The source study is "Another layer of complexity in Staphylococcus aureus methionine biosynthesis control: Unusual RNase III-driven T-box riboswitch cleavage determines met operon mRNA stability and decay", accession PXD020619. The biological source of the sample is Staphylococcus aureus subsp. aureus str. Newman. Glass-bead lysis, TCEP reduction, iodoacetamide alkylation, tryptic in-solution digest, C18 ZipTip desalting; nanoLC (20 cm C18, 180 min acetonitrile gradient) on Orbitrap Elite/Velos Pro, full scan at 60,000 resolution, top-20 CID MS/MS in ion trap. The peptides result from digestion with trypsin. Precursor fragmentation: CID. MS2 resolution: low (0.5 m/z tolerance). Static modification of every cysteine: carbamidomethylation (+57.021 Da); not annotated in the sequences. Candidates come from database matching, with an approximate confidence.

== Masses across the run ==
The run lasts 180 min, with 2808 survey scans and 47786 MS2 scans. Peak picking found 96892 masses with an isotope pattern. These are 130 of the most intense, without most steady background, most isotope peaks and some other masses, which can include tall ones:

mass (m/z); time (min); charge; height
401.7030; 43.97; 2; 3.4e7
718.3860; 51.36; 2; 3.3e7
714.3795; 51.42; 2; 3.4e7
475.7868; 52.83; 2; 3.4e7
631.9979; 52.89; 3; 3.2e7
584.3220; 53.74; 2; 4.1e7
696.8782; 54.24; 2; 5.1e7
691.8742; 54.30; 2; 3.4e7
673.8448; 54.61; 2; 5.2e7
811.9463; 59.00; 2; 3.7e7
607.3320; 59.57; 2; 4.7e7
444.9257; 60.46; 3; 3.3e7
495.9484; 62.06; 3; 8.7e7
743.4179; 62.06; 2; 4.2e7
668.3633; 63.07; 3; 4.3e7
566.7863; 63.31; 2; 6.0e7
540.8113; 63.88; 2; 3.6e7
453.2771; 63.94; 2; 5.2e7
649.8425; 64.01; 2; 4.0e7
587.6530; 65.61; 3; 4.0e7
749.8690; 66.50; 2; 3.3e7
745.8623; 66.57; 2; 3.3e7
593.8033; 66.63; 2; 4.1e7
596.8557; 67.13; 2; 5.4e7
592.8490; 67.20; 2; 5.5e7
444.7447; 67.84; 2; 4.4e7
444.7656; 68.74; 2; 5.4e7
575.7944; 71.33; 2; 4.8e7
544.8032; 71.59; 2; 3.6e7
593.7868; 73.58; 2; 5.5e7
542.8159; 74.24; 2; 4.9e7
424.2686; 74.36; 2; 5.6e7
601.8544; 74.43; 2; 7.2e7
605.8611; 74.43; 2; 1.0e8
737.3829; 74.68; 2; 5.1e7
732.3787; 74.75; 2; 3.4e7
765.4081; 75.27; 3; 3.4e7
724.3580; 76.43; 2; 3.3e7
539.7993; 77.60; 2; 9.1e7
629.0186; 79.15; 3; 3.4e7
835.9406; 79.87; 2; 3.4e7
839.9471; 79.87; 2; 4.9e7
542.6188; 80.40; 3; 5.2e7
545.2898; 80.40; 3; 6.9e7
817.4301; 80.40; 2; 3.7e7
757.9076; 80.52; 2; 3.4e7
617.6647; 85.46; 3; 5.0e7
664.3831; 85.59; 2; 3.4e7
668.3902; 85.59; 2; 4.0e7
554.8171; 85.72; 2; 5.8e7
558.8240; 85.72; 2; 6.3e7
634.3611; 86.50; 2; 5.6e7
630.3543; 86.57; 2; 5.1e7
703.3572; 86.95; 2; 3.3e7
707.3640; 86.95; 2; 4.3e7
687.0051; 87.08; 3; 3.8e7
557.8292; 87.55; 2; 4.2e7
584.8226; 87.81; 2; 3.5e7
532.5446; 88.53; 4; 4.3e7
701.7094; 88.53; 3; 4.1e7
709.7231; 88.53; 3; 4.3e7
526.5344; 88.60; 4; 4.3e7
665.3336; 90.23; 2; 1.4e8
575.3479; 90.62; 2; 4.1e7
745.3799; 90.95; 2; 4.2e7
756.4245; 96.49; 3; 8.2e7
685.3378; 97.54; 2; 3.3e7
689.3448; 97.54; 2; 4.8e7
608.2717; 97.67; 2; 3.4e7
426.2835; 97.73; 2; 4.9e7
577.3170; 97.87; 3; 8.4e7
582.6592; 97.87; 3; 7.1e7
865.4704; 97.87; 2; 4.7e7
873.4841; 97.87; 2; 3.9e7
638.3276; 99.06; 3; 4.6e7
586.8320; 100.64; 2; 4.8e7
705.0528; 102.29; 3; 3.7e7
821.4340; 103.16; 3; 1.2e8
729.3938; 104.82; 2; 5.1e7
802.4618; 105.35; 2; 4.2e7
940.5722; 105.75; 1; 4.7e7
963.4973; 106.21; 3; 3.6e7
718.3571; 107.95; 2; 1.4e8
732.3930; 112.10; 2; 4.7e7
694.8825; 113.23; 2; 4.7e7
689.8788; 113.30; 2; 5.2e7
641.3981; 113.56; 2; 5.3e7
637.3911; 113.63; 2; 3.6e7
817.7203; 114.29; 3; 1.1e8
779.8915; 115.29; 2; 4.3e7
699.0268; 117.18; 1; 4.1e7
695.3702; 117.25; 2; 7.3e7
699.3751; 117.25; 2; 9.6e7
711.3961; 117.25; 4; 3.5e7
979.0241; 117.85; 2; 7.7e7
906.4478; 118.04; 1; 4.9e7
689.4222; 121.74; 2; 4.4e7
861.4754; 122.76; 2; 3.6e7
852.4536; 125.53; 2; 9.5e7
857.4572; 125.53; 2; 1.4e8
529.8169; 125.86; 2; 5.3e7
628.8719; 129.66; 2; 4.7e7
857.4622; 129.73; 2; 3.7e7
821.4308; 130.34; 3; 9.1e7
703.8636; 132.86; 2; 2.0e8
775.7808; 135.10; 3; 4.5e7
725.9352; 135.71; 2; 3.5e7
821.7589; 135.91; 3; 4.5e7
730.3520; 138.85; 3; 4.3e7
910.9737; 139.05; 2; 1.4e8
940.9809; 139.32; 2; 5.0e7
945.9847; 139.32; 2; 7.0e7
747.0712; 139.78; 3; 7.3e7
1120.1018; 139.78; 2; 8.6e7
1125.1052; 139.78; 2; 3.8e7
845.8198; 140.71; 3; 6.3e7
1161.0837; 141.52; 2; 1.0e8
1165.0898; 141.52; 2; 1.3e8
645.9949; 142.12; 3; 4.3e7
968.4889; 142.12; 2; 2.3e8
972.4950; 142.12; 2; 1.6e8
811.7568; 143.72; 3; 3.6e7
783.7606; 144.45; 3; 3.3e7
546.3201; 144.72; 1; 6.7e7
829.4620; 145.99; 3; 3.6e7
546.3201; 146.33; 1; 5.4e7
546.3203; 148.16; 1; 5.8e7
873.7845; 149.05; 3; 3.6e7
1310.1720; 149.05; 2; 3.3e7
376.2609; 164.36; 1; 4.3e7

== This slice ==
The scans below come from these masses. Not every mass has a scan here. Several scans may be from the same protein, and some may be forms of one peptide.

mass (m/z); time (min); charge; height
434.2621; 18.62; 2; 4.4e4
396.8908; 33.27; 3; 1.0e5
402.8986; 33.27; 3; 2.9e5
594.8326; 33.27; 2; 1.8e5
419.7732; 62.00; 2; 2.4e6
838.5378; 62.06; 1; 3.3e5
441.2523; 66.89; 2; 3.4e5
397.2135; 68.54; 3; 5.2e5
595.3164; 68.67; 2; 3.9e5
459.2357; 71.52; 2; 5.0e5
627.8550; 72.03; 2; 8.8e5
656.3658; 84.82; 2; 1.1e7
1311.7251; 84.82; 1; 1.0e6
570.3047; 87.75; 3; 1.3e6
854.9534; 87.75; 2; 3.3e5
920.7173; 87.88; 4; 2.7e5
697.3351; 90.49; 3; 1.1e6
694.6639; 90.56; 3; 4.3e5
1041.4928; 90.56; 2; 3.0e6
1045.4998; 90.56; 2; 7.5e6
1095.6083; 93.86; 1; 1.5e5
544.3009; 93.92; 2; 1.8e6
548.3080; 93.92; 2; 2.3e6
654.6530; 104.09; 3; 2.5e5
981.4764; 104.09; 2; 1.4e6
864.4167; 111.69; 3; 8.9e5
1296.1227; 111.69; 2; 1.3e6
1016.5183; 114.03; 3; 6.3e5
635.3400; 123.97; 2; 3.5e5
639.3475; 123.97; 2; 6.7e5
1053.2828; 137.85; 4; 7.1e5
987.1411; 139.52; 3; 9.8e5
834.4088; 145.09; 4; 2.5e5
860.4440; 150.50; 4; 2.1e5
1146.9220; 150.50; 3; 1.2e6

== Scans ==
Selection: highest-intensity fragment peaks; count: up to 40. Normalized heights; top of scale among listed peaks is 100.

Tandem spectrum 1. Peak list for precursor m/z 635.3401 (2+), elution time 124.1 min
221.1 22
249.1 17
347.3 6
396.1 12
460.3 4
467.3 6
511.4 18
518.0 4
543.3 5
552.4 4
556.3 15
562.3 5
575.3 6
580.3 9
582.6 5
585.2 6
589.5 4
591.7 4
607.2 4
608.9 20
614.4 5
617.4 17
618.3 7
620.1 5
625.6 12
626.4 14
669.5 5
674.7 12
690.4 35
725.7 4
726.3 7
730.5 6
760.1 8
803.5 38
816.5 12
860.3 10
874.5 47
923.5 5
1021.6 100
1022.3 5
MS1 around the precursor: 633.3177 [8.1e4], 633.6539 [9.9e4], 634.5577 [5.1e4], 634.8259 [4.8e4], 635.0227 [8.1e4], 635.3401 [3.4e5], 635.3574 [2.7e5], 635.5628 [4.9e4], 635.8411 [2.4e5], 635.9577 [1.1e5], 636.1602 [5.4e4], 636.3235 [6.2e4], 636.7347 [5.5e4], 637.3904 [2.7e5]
What it could be:
1) TFFALDDISLK - 0.99
From: Teichoic acids export ATP-binding protein TagH (tagH, Q9LC44)
Interpreted peaks:
- 221.1: a2
- 249.1: b2
- 347.3: y3
- 396.1: b3
- 460.3: y4
- 467.3: b4
- 511.4: y9^2
- 552.4: a5
- 562.3: b5-H2O
- 575.3: y5
- 580.3: b5
- 626.4: p-H2O^2
- 690.4: y6
- 803.5: y7
- 874.5: y8
- 923.5: b8
- 1021.6: y9

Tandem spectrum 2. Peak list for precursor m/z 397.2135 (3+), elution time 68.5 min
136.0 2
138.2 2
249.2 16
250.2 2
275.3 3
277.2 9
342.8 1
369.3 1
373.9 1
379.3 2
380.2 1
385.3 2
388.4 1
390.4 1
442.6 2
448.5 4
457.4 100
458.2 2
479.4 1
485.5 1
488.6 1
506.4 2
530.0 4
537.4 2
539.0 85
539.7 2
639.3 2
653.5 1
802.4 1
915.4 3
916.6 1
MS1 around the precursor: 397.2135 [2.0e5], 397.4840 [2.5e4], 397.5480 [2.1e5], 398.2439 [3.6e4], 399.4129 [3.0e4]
What it could be:
1) IYGTAFFDKK - 0.99
From: Threonine--tRNA ligase (thrS, A6QHL6)
Interpreted peaks:
- 136.0: imm(Y)
- 249.2: a2
- 275.3: y2
- 277.2: b2
- 448.5: y8-H2O^2
- 457.4: y8^2
- 530.0: y9-H2O^2
- 537.4: y4
- 539.0: y9^2
- 915.4: b8

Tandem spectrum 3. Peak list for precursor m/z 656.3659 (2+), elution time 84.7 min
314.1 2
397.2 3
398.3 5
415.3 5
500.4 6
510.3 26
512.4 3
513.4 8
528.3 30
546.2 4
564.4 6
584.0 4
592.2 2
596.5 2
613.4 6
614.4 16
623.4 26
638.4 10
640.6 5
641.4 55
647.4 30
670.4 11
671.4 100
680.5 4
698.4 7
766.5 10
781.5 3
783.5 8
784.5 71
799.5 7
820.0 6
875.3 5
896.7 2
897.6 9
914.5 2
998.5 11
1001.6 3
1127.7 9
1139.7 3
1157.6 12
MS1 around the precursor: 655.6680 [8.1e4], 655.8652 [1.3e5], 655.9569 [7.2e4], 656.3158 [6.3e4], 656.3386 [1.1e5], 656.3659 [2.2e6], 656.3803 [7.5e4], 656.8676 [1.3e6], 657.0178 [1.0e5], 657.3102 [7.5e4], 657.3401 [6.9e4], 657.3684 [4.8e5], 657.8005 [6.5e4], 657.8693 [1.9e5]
What it could be:
1) ALETLLGTDSGVK[Label:13C(6)15N(2)] - 0.99
From: Phosphoribosylformylglycinamidine synthase subunit PurQ (purQ, P65904)
Interpreted peaks:
- 314.1: b3
- 397.2: b4-H2O
- 398.3: y4
- 415.3: b4
- 500.4: a5
- 510.3: b5-H2O
- 513.4: y5
- 528.3: b5
- 564.4: y11^2
- 613.4: a6
- 614.4: y6
- 623.4: b6-H2O
- 641.4: b6
- 647.4: p-H2O^2
- 670.4: a7
- 671.4: y7
- 680.5: b7-H2O
- 698.4: b7
- 766.5: y8-H2O
- 781.5: b8-H2O
- 784.5: y8
- 799.5: b8
- 897.6: y9
- 914.5: b9
- 998.5: y10
- 1001.6: b10
- 1127.7: y11
- 1139.7: b12-H2O
- 1157.6: b12

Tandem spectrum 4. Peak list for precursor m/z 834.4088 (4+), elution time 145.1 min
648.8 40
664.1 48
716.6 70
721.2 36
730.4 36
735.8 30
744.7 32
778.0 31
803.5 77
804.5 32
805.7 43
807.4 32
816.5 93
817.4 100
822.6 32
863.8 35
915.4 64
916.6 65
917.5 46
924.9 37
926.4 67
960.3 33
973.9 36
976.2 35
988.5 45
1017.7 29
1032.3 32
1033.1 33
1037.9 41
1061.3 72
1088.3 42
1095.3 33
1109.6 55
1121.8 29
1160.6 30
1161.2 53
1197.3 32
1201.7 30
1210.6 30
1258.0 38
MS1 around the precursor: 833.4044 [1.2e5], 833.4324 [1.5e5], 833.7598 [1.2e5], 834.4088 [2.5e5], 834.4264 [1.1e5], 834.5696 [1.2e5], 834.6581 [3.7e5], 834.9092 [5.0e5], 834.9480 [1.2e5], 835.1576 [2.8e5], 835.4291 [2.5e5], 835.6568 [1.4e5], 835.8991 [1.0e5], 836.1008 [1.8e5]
What it could be:
1) NLNPDFTMGHSLGEYSSLVAADVLSFEDAVK[Label:13C(6)15N(2)] - 0.90
From: Malonyl CoA-acyl carrier protein transacylase (fabD, Q93QD4)
Interpreted peaks:
- 716.6: y6
- 803.5: y7
- 804.5: y7 13C
- 916.6: y8
- 917.5: y8 13C
- 926.4: b17^2
- 976.2: y18^2
- 1032.3: b19^2
- 1061.3: y20^2
- 1160.6: b22^2
- 1201.7: y11 or y23^2

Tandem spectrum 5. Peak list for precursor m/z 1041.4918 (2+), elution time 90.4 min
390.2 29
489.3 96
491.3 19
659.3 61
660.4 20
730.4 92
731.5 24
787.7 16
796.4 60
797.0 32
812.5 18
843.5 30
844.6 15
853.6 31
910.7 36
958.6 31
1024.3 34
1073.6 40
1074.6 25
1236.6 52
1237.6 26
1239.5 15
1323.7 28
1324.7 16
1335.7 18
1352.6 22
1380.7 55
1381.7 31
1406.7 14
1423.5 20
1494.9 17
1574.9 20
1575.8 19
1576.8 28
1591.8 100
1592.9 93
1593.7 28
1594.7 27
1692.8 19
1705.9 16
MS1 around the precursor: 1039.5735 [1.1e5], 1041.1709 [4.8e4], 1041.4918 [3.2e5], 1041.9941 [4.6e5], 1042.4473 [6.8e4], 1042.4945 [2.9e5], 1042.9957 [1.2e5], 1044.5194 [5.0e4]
What it could be:
1) YVNNPNGSYDDIAGIVNEK - 0.99
From: Phosphoribosylformylglycinamidine synthase subunit PurQ (purQ, P65904)
Interpreted peaks:
- 390.2: y3
- 489.3: y4
- 491.3: b4
- 659.3: y6
- 660.4: y6 13C
- 730.4: y7
- 731.5: y7 13C
- 796.4: y15^2
- 843.5: y8
- 844.6: y8 13C
- 853.6: y16^2
- 910.7: y17^2
- 958.6: y9
- 1073.6: y10
- 1074.6: y10 13C
- 1236.6: y11
- 1237.6: y11 13C
- 1239.5: b11
- 1323.7: y12
- 1324.7: y12 13C
- 1335.7: b12-NH3
- 1352.6: b12
- 1380.7: y13
- 1381.7: y13 13C
- 1406.7: b13-NH3
- 1423.5: b13
- 1494.9: y14
- 1576.8: b15-NH3
- 1591.8: y15
- 1592.9: y15 13C
- 1692.8: b16
- 1705.9: y16

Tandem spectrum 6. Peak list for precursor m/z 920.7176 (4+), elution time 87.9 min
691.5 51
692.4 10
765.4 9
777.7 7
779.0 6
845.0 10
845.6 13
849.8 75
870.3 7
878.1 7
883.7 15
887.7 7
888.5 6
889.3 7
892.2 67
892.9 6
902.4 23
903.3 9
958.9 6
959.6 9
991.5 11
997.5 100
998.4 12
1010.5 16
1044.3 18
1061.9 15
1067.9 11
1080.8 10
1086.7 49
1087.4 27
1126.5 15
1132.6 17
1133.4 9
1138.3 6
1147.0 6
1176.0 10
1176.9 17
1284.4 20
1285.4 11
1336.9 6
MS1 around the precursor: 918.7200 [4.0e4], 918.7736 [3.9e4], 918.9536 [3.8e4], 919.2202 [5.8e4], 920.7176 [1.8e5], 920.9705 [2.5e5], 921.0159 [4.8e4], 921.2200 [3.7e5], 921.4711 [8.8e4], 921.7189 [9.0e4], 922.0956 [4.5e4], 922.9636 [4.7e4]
What it could be: unidentified

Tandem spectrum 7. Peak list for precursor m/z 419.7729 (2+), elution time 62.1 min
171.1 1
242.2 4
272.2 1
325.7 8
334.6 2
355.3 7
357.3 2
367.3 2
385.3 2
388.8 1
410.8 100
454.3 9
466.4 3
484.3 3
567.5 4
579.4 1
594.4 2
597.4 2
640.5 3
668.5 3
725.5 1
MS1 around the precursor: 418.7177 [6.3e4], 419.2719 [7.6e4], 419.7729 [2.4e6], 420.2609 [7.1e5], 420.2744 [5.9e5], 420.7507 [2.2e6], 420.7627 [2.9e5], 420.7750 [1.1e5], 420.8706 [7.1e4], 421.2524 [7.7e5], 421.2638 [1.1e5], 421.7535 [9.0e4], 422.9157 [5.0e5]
What it could be:
1) LGTLVLGR[Label:13C(6)15N(4)] - 0.99
From: Global transcriptional regulator CodY (codY, A6QGF5)
Interpreted peaks:
- 242.2: y2
- 272.2: b3
- 355.3: y3
- 367.3: b4-H2O
- 385.3: b4
- 410.8: p-H2O^2
- 454.3: y4
- 466.4: b5-H2O
- 484.3: b5
- 567.5: y5
- 579.4: b6-H2O
- 597.4: b6
- 668.5: y6
- 725.5: y7

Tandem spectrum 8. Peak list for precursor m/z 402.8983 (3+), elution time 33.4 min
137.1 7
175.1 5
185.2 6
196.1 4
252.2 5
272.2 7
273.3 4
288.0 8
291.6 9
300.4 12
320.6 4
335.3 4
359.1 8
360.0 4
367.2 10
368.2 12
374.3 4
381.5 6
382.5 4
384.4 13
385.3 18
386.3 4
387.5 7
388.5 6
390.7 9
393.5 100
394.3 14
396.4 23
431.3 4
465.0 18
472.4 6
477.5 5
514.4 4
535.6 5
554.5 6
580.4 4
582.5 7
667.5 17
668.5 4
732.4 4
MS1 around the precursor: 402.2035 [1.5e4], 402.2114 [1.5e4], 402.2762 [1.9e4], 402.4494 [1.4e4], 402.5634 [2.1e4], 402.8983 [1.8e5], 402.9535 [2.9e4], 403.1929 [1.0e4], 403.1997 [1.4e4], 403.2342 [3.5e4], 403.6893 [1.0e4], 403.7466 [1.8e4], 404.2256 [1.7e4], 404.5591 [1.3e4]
What it could be:
1) K[Label:13C(6)15N(2)]LESAGVIESR[Label:13C(6)15N(4)] - 0.30
2) none of these - 0.70
From: Global transcriptional regulator CodY (codY, A6QGF5), if the peptide is right
Interpreted peaks:
- 185.2: y1
- 272.2: y2
- 514.4: y4

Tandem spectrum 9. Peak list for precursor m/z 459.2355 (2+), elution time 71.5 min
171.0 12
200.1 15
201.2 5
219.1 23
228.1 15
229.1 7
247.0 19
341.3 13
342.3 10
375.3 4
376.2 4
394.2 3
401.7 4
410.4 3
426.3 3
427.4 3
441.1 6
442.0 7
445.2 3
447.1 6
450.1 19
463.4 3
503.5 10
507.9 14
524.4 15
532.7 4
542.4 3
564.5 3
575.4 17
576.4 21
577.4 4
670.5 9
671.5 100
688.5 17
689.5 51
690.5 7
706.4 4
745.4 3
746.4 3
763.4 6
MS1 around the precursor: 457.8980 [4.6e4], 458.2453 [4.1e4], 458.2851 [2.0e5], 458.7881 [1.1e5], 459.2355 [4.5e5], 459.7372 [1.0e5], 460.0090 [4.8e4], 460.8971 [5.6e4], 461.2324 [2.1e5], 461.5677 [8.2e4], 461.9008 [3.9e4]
What it could be:
1) DMFNAAIK[Label:13C(6)15N(2)] - 0.99
From: Phosphoribosylformylglycinamidine synthase subunit PurQ (purQ, P65904)
Interpreted peaks:
- 219.1: a2
- 247.0: b2
- 376.2: b3-H2O
- 394.2: b3
- 401.7: y7^2
- 410.4: y4
- 450.1: p-H2O^2
- 524.4: y5
- 671.5: y6
- 745.4: b7-H2O
- 746.4: b7-NH3
- 763.4: b7

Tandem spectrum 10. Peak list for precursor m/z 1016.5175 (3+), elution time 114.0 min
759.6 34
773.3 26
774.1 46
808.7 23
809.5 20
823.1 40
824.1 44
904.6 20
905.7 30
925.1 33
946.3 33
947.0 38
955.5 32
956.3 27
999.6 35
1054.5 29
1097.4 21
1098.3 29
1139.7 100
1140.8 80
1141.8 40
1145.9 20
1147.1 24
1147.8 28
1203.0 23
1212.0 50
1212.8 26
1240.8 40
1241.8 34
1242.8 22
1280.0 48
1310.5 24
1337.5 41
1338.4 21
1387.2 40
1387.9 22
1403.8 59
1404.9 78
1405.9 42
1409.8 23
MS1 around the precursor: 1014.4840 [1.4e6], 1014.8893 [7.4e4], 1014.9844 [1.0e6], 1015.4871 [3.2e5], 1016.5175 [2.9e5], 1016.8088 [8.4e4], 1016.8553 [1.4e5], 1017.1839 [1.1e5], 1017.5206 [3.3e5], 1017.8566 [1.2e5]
What it could be:
1) YIVDK[Label:13C(6)15N(2)]EVSMGYDHVYTPVLANVDLYK[Label:13C(6)15N(2)] - 0.60
2) none of these - 0.40
From: Threonine--tRNA ligase (thrS, A6QHL6), if the peptide is right
Interpreted peaks:
- 759.6: y6
- 773.3: b13^2
- 823.1: b14^2
- 904.6: b15^2
- 1097.4: y19^2
- 1139.7: y10
- 1140.8: y10 13C
- 1240.8: y11
- 1241.8: y11 13C
- 1403.8: y12

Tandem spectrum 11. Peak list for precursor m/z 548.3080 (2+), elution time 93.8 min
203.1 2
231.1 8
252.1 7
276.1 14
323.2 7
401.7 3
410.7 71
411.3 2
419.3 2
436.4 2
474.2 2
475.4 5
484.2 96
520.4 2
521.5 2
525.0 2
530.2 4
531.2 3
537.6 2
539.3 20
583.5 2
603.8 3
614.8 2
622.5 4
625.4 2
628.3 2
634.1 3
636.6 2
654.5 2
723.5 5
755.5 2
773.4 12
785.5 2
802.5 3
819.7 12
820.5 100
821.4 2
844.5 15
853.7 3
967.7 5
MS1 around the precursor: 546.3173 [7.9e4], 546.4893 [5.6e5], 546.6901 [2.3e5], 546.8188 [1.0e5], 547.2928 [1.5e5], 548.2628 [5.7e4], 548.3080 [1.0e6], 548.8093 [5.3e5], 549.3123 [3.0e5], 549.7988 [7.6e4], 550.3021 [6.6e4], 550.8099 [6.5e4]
What it could be:
1) GAFPTWLAPK[Label:13C(6)15N(2)] - 0.99
From: Threonine--tRNA ligase (thrS, A6QHL6)
Interpreted peaks:
- 252.1: y2
- 276.1: b3
- 323.2: y3
- 410.7: y7^2
- 436.4: y4
- 475.4: y8-H2O^2
- 484.2: y8^2
- 539.3: p-H2O^2
- 622.5: y5
- 723.5: y6
- 773.4: b7
- 802.5: y7-H2O
- 820.5: y7
- 821.4: y7 13C
- 844.5: b8
- 967.7: y8

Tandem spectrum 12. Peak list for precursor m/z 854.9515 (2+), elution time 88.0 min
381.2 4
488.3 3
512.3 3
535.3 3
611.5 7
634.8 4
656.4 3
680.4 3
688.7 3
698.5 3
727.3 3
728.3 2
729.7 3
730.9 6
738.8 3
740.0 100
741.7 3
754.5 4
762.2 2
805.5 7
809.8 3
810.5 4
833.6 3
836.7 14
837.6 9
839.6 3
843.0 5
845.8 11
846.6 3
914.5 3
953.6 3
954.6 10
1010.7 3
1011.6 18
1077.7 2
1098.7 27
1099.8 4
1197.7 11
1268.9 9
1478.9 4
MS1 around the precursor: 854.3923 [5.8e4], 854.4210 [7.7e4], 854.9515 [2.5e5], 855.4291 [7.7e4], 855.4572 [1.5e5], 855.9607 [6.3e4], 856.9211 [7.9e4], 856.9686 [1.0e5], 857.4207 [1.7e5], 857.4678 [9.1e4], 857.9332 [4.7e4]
What it could be:
1) VMPLAVSGPFHSSLMK[Label:13C(6)15N(2)] - 0.90
From: Malonyl CoA-acyl carrier protein transacylase (fabD, Q93QD4)
Interpreted peaks:
- 512.3: b5
- 611.5: b6
- 634.8: y12^2
- 680.4: b7-H2O
- 698.5: b7
- 740.0: y14^2
- 805.5: y15^2
- 839.6: y7-H2O
- 845.8: p-H2O^2
- 954.6: y8
- 1011.6: y9
- 1098.7: y10
- 1099.8: y10 13C
- 1197.7: y11
- 1268.9: y12
- 1478.9: y14

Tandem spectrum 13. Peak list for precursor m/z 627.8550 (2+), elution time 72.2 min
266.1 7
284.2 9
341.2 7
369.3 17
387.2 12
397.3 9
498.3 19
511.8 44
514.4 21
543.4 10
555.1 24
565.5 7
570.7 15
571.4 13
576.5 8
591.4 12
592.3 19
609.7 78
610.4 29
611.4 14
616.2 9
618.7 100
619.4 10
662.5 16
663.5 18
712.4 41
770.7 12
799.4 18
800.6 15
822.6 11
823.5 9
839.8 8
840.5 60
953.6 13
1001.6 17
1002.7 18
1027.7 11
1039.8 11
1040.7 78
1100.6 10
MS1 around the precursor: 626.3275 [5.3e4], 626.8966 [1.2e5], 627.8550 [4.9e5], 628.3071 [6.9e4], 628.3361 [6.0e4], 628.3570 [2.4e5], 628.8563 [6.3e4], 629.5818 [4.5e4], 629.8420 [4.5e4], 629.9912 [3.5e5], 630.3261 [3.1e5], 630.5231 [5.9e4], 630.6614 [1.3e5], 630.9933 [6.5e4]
What it could be:
1) LTSIQTLEDVK[Label:13C(6)15N(2)] - 0.99
From: Malonyl CoA-acyl carrier protein transacylase (fabD, Q93QD4)
Interpreted peaks:
- 284.2: b3-H2O
- 369.3: y3
- 397.3: b4-H2O
- 498.3: y4
- 543.4: b5
- 571.4: y10^2
- 611.4: y5
- 618.7: p-H2O^2
- 712.4: y6
- 822.6: y7-H2O
- 840.5: y7
- 953.6: y8
- 1001.6: b9
- 1040.7: y9
- 1100.6: b10

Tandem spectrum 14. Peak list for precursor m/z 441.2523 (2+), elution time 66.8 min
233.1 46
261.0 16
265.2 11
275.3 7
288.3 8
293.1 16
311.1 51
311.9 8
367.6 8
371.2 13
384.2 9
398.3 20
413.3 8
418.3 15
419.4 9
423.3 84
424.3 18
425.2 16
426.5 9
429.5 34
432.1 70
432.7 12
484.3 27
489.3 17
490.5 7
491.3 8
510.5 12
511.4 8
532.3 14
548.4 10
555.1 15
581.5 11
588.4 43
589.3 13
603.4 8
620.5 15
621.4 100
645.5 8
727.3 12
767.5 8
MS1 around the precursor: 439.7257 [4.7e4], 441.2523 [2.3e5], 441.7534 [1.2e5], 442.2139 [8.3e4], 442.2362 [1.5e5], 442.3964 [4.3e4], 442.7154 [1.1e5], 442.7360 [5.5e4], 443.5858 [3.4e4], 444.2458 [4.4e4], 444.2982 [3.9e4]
What it could be:
1) IAWIEGGK[Label:13C(6)15N(2)] - 0.30
2) none of these - 0.70
From: Teichoic acids export ATP-binding protein TagH (tagH, Q9LC44), if the peptide is right
Interpreted peaks:
- 371.2: b3
- 398.3: y4
- 432.1: p-H2O^2
- 484.3: b4
- 727.3: b7

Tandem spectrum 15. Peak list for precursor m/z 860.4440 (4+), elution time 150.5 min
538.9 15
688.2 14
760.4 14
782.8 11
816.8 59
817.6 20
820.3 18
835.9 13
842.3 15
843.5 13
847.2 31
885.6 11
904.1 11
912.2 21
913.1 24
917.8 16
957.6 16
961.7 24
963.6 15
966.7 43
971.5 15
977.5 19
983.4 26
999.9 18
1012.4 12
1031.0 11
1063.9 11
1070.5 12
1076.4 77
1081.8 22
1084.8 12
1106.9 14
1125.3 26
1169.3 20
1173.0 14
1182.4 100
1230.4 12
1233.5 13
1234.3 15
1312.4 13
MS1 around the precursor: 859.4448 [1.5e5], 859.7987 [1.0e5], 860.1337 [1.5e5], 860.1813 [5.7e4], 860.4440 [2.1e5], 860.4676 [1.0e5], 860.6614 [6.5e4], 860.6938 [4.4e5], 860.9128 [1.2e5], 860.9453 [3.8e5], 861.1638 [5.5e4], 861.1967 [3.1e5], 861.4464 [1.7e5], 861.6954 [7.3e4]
What it could be:
1) QLYSPVQFINSTEWLIDQGVDHFIEIGPGK[Label:13C(6)15N(2)] - 0.90
From: Malonyl CoA-acyl carrier protein transacylase (fabD, Q93QD4)
Interpreted peaks:
- 760.4: y14^2
- 816.8: y15^2
- 904.1: b15^2
- 963.6: b8
- 966.7: y17^2
- 983.4: y26^3
- 1012.4: y27^3
- 1031.0: y18^2
- 1076.4: b9
- 1081.8: y19^2
- 1125.3: y20^2
- 1182.4: y21^2
- 1312.4: y23^2

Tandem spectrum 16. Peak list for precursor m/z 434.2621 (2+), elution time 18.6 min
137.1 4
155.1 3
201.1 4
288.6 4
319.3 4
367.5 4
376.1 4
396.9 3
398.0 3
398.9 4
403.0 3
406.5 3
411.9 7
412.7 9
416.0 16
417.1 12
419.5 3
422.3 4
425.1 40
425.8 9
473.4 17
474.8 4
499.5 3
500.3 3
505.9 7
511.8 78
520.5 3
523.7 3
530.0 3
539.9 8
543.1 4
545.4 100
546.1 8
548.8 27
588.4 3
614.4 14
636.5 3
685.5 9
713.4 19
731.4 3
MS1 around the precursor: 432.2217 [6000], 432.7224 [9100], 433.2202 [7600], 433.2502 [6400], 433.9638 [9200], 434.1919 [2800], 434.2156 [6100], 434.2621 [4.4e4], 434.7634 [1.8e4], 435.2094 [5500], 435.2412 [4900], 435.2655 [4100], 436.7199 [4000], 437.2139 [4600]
What it could be:
1) R[Label:13C(6)15N(4)]LYGNVK[Label:13C(6)15N(2)] - 0.80
2) none of these - 0.20
From: Threonine--tRNA ligase (thrS, A6QHL6), if the peptide is right
Interpreted peaks:
- 137.1: y1-H2O
- 155.1: y1
- 500.3: b4
- 588.4: y5
- 614.4: b5
- 685.5: a6
- 713.4: b6

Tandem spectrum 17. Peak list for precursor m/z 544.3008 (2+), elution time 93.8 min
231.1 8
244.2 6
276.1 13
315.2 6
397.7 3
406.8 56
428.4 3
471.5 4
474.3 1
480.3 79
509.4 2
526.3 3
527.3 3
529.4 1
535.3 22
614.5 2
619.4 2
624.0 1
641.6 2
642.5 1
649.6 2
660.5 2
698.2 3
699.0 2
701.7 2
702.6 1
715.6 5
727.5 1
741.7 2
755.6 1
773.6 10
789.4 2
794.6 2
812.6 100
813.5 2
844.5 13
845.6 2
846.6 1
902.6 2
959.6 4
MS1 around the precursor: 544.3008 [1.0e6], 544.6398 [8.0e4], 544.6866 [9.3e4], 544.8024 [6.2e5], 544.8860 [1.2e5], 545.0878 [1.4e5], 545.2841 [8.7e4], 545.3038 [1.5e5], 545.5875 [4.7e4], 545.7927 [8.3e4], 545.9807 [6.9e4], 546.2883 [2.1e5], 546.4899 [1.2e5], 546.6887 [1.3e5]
Against scan 11, this peptide measures about 8.01 Da lighter. The peaks in common include that scan's b3, b7 and b8. Moved by the same mass: scan 11's y2 to 244.2, y3 to 315.2, y4 to 428.4, y5 to 614.5, y6 to 715.6.
What it could be:
1) GAFPTWLAPK - 0.99
From: Threonine--tRNA ligase (thrS, A6QHL6)
Interpreted peaks:
- 244.2: y2
- 276.1: b3
- 315.2: y3
- 406.8: y7^2
- 428.4: y4
- 480.3: y8^2
- 535.3: p-H2O^2
- 614.5: y5
- 660.5: b6
- 715.6: y6
- 773.6: b7
- 794.6: y7-H2O
- 812.6: y7
- 813.5: y7 13C
- 844.5: b8
- 845.6: b8 13C
- 959.6: y8

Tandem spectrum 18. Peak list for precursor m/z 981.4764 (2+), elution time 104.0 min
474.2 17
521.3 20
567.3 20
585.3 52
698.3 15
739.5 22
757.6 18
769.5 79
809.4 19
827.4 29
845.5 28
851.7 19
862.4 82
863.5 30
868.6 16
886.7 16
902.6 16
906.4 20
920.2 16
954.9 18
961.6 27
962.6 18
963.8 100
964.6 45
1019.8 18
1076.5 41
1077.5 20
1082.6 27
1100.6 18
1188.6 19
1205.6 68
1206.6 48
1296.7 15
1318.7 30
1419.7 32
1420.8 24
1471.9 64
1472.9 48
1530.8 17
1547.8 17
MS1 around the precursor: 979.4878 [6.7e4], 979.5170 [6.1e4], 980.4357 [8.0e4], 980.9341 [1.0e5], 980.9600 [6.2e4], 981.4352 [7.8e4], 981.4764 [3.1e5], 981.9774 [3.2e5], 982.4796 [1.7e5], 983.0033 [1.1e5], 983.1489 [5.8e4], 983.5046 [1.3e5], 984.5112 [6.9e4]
Relative to scan 13, this peptide measures about 707.24 Da heavier. Recurring here: scan 13's b10. Moved by the same mass: that scan's y3 to 1076.5 (y9 here), y4 to 1205.6 (y10 here), y5 to 1318.7 (y11 here), y6 to 1419.7 (y12 here), y7 to 1547.8 (y13 here).
What it could be:
1) LTSIQTLEDVKGWNEND - 0.99
From: Malonyl CoA-acyl carrier protein transacylase (fabD, Q93QD4)
Interpreted peaks:
- 474.2: y4-NH3
- 739.5: b7-H2O
- 757.6: b7
- 862.4: y7
- 863.5: y7 13C
- 868.6: b8-H2O
- 886.7: b8
- 961.6: y8
- 962.6: y8 13C
- 1076.5: y9
- 1077.5: y9 13C
- 1082.6: b10-H2O
- 1100.6: b10
- 1188.6: y10-NH3
- 1205.6: y10
- 1206.6: y10 13C
- 1318.7: y11
- 1419.7: y12
- 1420.8: y12 13C
- 1471.9: b13
- 1472.9: b13 13C
- 1530.8: y13-NH3
- 1547.8: y13

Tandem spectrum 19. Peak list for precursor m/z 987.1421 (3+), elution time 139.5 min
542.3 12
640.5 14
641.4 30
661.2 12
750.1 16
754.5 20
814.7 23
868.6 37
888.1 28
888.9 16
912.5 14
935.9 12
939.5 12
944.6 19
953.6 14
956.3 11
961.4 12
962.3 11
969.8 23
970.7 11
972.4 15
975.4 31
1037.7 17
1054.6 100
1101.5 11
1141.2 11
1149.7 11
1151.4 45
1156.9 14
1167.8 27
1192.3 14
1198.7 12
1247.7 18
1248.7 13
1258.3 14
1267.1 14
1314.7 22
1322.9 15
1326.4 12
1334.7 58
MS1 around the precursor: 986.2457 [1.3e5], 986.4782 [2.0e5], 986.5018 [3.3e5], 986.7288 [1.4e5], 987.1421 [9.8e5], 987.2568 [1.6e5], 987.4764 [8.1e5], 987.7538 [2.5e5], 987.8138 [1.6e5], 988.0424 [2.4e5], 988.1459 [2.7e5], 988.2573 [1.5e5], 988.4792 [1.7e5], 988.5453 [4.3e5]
What it could be:
1) QYGSQDQETVEK[Label:13C(6)15N(2)]DEFIWNLVDEIR[Label:13C(6)15N(4)] - 0.99
From: Threonine--tRNA ligase (thrS, A6QHL6)
Interpreted peaks:
- 542.3: y4
- 641.4: y5
- 661.2: b6-H2O
- 750.1: b13-H2O^2
- 754.5: y6
- 868.6: y7
- 888.1: b15-H2O^2
- 912.5: y14^2
- 944.6: b16-H2O^2 or y23^3
- 1037.7: b17-H2O^2 or y8-NH3
- 1054.6: y8
- 1141.2: y18^2
- 1149.7: y9-H2O
- 1167.8: y9
- 1198.7: y19^2
- 1258.3: b21-H2O^2
- 1267.1: b21^2
- 1314.7: y10
- 1322.9: b22-H2O^2
- 1334.7: y22^2

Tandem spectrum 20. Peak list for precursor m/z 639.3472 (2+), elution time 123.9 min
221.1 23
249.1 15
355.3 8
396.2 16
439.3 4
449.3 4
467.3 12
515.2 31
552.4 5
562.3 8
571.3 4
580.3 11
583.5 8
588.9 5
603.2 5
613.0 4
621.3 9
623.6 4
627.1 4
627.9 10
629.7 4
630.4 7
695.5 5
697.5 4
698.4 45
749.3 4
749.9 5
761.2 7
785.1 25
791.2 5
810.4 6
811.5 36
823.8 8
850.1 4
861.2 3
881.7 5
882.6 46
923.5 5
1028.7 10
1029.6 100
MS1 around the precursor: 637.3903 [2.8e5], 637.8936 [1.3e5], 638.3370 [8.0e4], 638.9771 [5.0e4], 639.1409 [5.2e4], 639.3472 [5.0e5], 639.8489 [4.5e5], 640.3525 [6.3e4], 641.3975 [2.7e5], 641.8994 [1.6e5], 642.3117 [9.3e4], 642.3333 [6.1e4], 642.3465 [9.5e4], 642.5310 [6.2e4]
Relative to scan 1, the neutral mass is about 8.01 Da heavier. The peaks in common include scan 1's b2, b3, b4, b5 and b8. Moved by the same mass: scan 1's y3 to 355.3, y5 to 583.5, y6 to 698.4, y7 to 811.5, y8 to 882.6.
What it could be:
1) TFFALDDISLK[Label:13C(6)15N(2)] - 0.99
From: Teichoic acids export ATP-binding protein TagH (tagH, Q9LC44)
Interpreted peaks:
- 221.1: a2
- 249.1: b2
- 355.3: y3
- 396.2: b3
- 439.3: a4
- 449.3: b4-H2O
- 467.3: b4
- 515.2: y9^2
- 552.4: a5
- 562.3: b5-H2O
- 580.3: b5
- 583.5: y5
- 588.9: y10^2
- 630.4: p-H2O^2
- 695.5: b6
- 698.4: y6
- 810.4: b7
- 811.5: y7
- 882.6: y8
- 923.5: b8
- 1029.6: y9

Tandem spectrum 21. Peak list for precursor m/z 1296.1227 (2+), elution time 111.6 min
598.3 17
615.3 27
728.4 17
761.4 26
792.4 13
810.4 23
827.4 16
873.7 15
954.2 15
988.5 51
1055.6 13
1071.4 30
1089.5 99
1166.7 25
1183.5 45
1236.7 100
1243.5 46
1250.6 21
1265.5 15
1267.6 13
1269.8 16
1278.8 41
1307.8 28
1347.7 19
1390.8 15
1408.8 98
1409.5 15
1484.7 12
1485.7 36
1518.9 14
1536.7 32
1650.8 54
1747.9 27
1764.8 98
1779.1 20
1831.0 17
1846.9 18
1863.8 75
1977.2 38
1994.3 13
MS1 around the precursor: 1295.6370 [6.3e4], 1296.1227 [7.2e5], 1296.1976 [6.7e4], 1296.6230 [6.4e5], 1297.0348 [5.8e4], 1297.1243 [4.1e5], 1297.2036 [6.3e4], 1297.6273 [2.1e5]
What it could be:
1) NEELEIVNNQTAFTNLYEQGEK[Label:13C(6)15N(2)] - 0.99
From: Phosphoribosylformylglycinamidine synthase subunit PurQ (purQ, P65904)
Interpreted peaks:
- 598.3: b5-NH3 or y5
- 615.3: b5
- 728.4: b6
- 761.4: y6
- 810.4: b7-NH3
- 827.4: b7
- 988.5: y8
- 1055.6: b9
- 1089.5: y9
- 1166.7: b10-NH3
- 1183.5: b10
- 1236.7: y10
- 1267.6: b11-NH3
- 1307.8: y11
- 1408.8: y12
- 1484.7: b13-H2O
- 1485.7: b13-NH3
- 1536.7: y13
- 1650.8: y14
- 1747.9: y15-NH3
- 1764.8: y15
- 1831.0: b16
- 1846.9: y16-NH3
- 1863.8: y16
- 1977.2: y17

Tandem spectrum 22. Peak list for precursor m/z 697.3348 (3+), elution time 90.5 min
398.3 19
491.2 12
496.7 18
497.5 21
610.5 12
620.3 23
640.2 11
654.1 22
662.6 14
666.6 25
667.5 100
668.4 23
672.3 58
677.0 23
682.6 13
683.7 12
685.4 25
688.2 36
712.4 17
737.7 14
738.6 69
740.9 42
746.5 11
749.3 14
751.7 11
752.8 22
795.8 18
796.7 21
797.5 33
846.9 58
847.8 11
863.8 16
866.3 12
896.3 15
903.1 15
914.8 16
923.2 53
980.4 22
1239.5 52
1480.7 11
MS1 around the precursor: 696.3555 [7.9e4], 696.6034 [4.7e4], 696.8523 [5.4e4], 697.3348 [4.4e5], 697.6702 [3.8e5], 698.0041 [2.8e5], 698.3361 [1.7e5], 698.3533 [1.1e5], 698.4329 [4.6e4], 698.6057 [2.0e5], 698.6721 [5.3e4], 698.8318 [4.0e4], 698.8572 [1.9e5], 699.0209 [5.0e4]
Relative to scan 5, the neutral mass is about 8.01 Da heavier. The peaks in common include scan 5's b4 and b11. Shifted by that mass, divided by the ion's charge: that scan's y3 to 398.3, y4 to 497.5, y6 to 667.5, y7 to 738.6, y17^2 to 914.8.
What it could be:
1) YVNNPNGSYDDIAGIVNEK[Label:13C(6)15N(2)] - 0.99
From: Phosphoribosylformylglycinamidine synthase subunit PurQ (purQ, P65904)
Interpreted peaks:
- 398.3: y3
- 491.2: b4
- 497.5: y4
- 610.5: y5
- 620.3: b11^2
- 666.6: y12^2
- 667.5: y6
- 668.4: y6 13C
- 677.0: b12^2
- 685.4: b6-NH3
- 712.4: b13^2
- 738.6: y7
- 740.9: b14^2
- 797.5: b15^2
- 846.9: b16^2
- 914.8: y17^2
- 1239.5: b11
- 1480.7: b14

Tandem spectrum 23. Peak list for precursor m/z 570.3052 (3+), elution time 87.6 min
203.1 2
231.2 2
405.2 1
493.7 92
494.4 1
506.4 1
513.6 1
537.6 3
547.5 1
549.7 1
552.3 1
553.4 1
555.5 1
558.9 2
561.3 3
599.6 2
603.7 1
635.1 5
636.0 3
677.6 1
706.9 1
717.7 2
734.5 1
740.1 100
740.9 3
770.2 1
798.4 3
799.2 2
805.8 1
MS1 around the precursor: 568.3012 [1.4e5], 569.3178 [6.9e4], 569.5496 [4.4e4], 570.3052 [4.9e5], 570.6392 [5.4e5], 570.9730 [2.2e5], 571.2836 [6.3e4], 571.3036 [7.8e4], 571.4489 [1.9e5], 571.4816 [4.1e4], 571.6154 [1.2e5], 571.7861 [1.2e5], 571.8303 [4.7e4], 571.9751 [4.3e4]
What it could be:
1) VMPLAVSGPFHSSLMK[Label:13C(6)15N(2)] - 0.90
From: Malonyl CoA-acyl carrier protein transacylase (fabD, Q93QD4)
Interpreted peaks:
- 203.1: a2
- 231.2: b2
- 493.7: y14^3
- 537.6: y15^3
- 635.1: y12^2
- 740.1: y14^2

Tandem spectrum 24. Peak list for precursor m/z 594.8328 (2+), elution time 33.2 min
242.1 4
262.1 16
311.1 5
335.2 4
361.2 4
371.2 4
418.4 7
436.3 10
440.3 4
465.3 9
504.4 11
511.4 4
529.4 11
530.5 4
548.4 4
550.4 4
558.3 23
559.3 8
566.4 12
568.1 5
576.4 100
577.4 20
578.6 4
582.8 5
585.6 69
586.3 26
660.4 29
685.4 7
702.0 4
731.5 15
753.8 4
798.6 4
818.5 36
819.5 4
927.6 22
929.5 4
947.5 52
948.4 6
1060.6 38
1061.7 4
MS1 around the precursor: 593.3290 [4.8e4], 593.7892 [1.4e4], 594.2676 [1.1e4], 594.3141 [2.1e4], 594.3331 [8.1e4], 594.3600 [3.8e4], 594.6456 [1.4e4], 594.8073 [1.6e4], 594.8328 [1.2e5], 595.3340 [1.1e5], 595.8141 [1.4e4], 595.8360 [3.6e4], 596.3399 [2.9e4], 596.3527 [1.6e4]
What it could be:
1) KLESAGVIESR - 0.99
From: Global transcriptional regulator CodY (codY, A6QGF5)
Interpreted peaks:
- 242.1: b2
- 262.1: y2
- 371.2: b3
- 440.3: b4-H2O
- 465.3: y9-H2O^2
- 504.4: y4
- 511.4: b5-H2O
- 529.4: b5
- 530.5: b5 13C
- 558.3: a6
- 585.6: p-H2O^2
- 660.4: y6
- 685.4: b7
- 731.5: y7
- 798.6: b8
- 818.5: y8
- 819.5: y8 13C
- 927.6: b9
- 929.5: y9-H2O
- 947.5: y9
- 948.4: y9 13C
- 1060.6: y10
- 1061.7: y10 13C

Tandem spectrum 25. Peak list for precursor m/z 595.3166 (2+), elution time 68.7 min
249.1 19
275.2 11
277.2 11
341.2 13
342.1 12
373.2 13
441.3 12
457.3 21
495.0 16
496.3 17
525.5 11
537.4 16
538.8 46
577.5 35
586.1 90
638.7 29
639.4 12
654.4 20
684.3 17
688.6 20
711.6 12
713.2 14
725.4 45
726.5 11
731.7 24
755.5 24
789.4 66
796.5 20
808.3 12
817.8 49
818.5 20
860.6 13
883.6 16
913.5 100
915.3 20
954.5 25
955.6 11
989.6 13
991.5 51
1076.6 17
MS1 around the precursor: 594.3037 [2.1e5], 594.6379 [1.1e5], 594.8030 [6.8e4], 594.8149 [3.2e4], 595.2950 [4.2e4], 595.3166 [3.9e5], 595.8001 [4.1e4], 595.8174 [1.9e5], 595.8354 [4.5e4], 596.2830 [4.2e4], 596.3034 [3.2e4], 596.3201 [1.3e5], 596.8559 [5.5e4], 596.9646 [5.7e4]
The same neutral mass as scan 2, at another charge and at about the same time. Shared peaks include scan 2's b2, b8, y2, y4, y8^2 and y9^2.
What it could be:
1) IYGTAFFDKK - 0.99
From: Threonine--tRNA ligase (thrS, A6QHL6)
Interpreted peaks:
- 249.1: a2
- 275.2: y2
- 277.2: b2
- 373.2: y3-NH3
- 457.3: y8^2
- 537.4: y4
- 538.8: y9^2
- 586.1: p-H2O^2
- 684.3: y5
- 755.5: y6
- 913.5: y8
- 915.3: b8
- 1076.6: y9

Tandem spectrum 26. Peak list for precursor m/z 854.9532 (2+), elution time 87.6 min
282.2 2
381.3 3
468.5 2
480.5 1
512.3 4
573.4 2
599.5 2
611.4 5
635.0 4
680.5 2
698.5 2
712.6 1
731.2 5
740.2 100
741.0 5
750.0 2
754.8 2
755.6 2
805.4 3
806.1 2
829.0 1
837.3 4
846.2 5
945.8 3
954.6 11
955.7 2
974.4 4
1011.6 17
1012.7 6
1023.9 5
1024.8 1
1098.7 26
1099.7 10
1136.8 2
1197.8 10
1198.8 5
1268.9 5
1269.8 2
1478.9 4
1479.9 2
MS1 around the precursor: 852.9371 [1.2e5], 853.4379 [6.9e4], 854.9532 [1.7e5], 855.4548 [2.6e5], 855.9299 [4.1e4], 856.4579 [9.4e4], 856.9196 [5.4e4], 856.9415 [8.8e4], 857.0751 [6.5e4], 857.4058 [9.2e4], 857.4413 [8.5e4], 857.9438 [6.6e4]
Same precursor as scan 12 and at about the same time. Recurring here: scan 12's y9, y10, y11, y12, y12^2, y14, y14^2 and y15^2.
What it could be:
1) VMPLAVSGPFHSSLMK[Label:13C(6)15N(2)] - 0.99
From: Malonyl CoA-acyl carrier protein transacylase (fabD, Q93QD4)
Interpreted peaks:
- 381.3: y3-H2O
- 512.3: b5
- 573.4: y5
- 611.4: b6
- 635.0: y12^2
- 680.5: b7-H2O
- 698.5: b7
- 731.2: y14-H2O^2
- 740.2: y14^2
- 755.6: b8
- 805.4: y15^2
- 846.2: p-H2O^2
- 954.6: y8
- 955.7: y8 13C
- 1011.6: y9
- 1012.7: y9 13C
- 1098.7: y10
- 1099.7: y10 13C
- 1197.8: y11
- 1198.8: y11 13C
- 1268.9: y12
- 1269.8: y12 13C
- 1478.9: y14
- 1479.9: y14 13C

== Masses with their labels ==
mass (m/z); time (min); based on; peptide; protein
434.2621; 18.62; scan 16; R[Label:13C(6)15N(4)]LYGNVK[Label:13C(6)15N(2)] (uncertain); thrS, if the peptide is right
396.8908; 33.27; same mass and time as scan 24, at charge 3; KLESAGVIESR; codY
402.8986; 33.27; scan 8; K[Label:13C(6)15N(2)]LESAGVIESR[Label:13C(6)15N(4)] (only a guess); codY, if the peptide is right
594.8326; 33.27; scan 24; KLESAGVIESR; codY
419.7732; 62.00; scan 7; LGTLVLGR[Label:13C(6)15N(4)]; codY
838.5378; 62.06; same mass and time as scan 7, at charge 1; LGTLVLGR[Label:13C(6)15N(4)]; codY
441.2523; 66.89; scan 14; IAWIEGGK[Label:13C(6)15N(2)] (only a guess); tagH, if the peptide is right
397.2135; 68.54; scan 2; IYGTAFFDKK; thrS
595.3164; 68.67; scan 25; IYGTAFFDKK; thrS
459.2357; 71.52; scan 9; DMFNAAIK[Label:13C(6)15N(2)]; purQ
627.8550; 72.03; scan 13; LTSIQTLEDVK[Label:13C(6)15N(2)]; fabD
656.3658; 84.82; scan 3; ALETLLGTDSGVK[Label:13C(6)15N(2)]; purQ
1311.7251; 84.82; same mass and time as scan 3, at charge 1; ALETLLGTDSGVK[Label:13C(6)15N(2)]; purQ
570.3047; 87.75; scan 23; VMPLAVSGPFHSSLMK[Label:13C(6)15N(2)]; fabD
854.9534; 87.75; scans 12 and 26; VMPLAVSGPFHSSLMK[Label:13C(6)15N(2)]; fabD
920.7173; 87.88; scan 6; unlabelled; -
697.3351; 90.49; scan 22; YVNNPNGSYDDIAGIVNEK[Label:13C(6)15N(2)]; purQ
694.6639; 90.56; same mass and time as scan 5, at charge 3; YVNNPNGSYDDIAGIVNEK; purQ
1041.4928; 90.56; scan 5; YVNNPNGSYDDIAGIVNEK; purQ
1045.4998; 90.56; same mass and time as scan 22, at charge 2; YVNNPNGSYDDIAGIVNEK[Label:13C(6)15N(2)]; purQ
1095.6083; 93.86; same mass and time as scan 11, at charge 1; GAFPTWLAPK[Label:13C(6)15N(2)]; thrS
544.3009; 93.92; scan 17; GAFPTWLAPK; thrS
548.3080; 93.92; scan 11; GAFPTWLAPK[Label:13C(6)15N(2)]; thrS
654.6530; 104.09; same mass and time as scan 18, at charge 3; LTSIQTLEDVKGWNEND; fabD
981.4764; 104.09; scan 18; LTSIQTLEDVKGWNEND; fabD
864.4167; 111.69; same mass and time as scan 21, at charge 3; NEELEIVNNQTAFTNLYEQGEK[Label:13C(6)15N(2)]; purQ
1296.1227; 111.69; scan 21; NEELEIVNNQTAFTNLYEQGEK[Label:13C(6)15N(2)]; purQ
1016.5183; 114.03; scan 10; YIVDK[Label:13C(6)15N(2)]EVSMGYDHVYTPVLANVDLYK[Label:13C(6)15N(2)] (uncertain); thrS, if the peptide is right
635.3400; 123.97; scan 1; TFFALDDISLK; tagH
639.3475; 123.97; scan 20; TFFALDDISLK[Label:13C(6)15N(2)]; tagH
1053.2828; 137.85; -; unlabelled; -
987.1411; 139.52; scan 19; QYGSQDQETVEK[Label:13C(6)15N(2)]DEFIWNLVDEIR[Label:13C(6)15N(4)]; thrS
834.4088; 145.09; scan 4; NLNPDFTMGHSLGEYSSLVAADVLSFEDAVK[Label:13C(6)15N(2)]; fabD
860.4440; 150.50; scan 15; QLYSPVQFINSTEWLIDQGVDHFIEIGPGK[Label:13C(6)15N(2)]; fabD
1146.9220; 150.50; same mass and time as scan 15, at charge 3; QLYSPVQFINSTEWLIDQGVDHFIEIGPGK[Label:13C(6)15N(2)]; fabD

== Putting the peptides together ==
- Scans 2, 11, 17, 19 and 25: 3 peptides of Threonine--tRNA ligase (thrS, A6QHL6). These scans cover residues 217-226, 537-546 and 617-640 of its 645 residues. Scans 10 and 16 may belong here too.
- Scans 3, 5, 9, 21 and 22: 4 peptides of Phosphoribosylformylglycinamidine synthase subunit PurQ (purQ, P65904). These scans cover residues 16-23, 113-134, 166-184 and 197-209 of its 223 residues.
- Scans 4, 12, 13, 15, 18, 23 and 26: 5 peptides of Malonyl CoA-acyl carrier protein transacylase (fabD, Q93QD4). These scans cover residues 79-109, 189-204, 248-277 and 292-308 of its 308 residues.
- Scans 7 and 24: 2 peptides of Global transcriptional regulator CodY (codY, A6QGF5). These scans cover residues 123-130 and 223-233 of its 257 residues. Scan 8 may belong here too.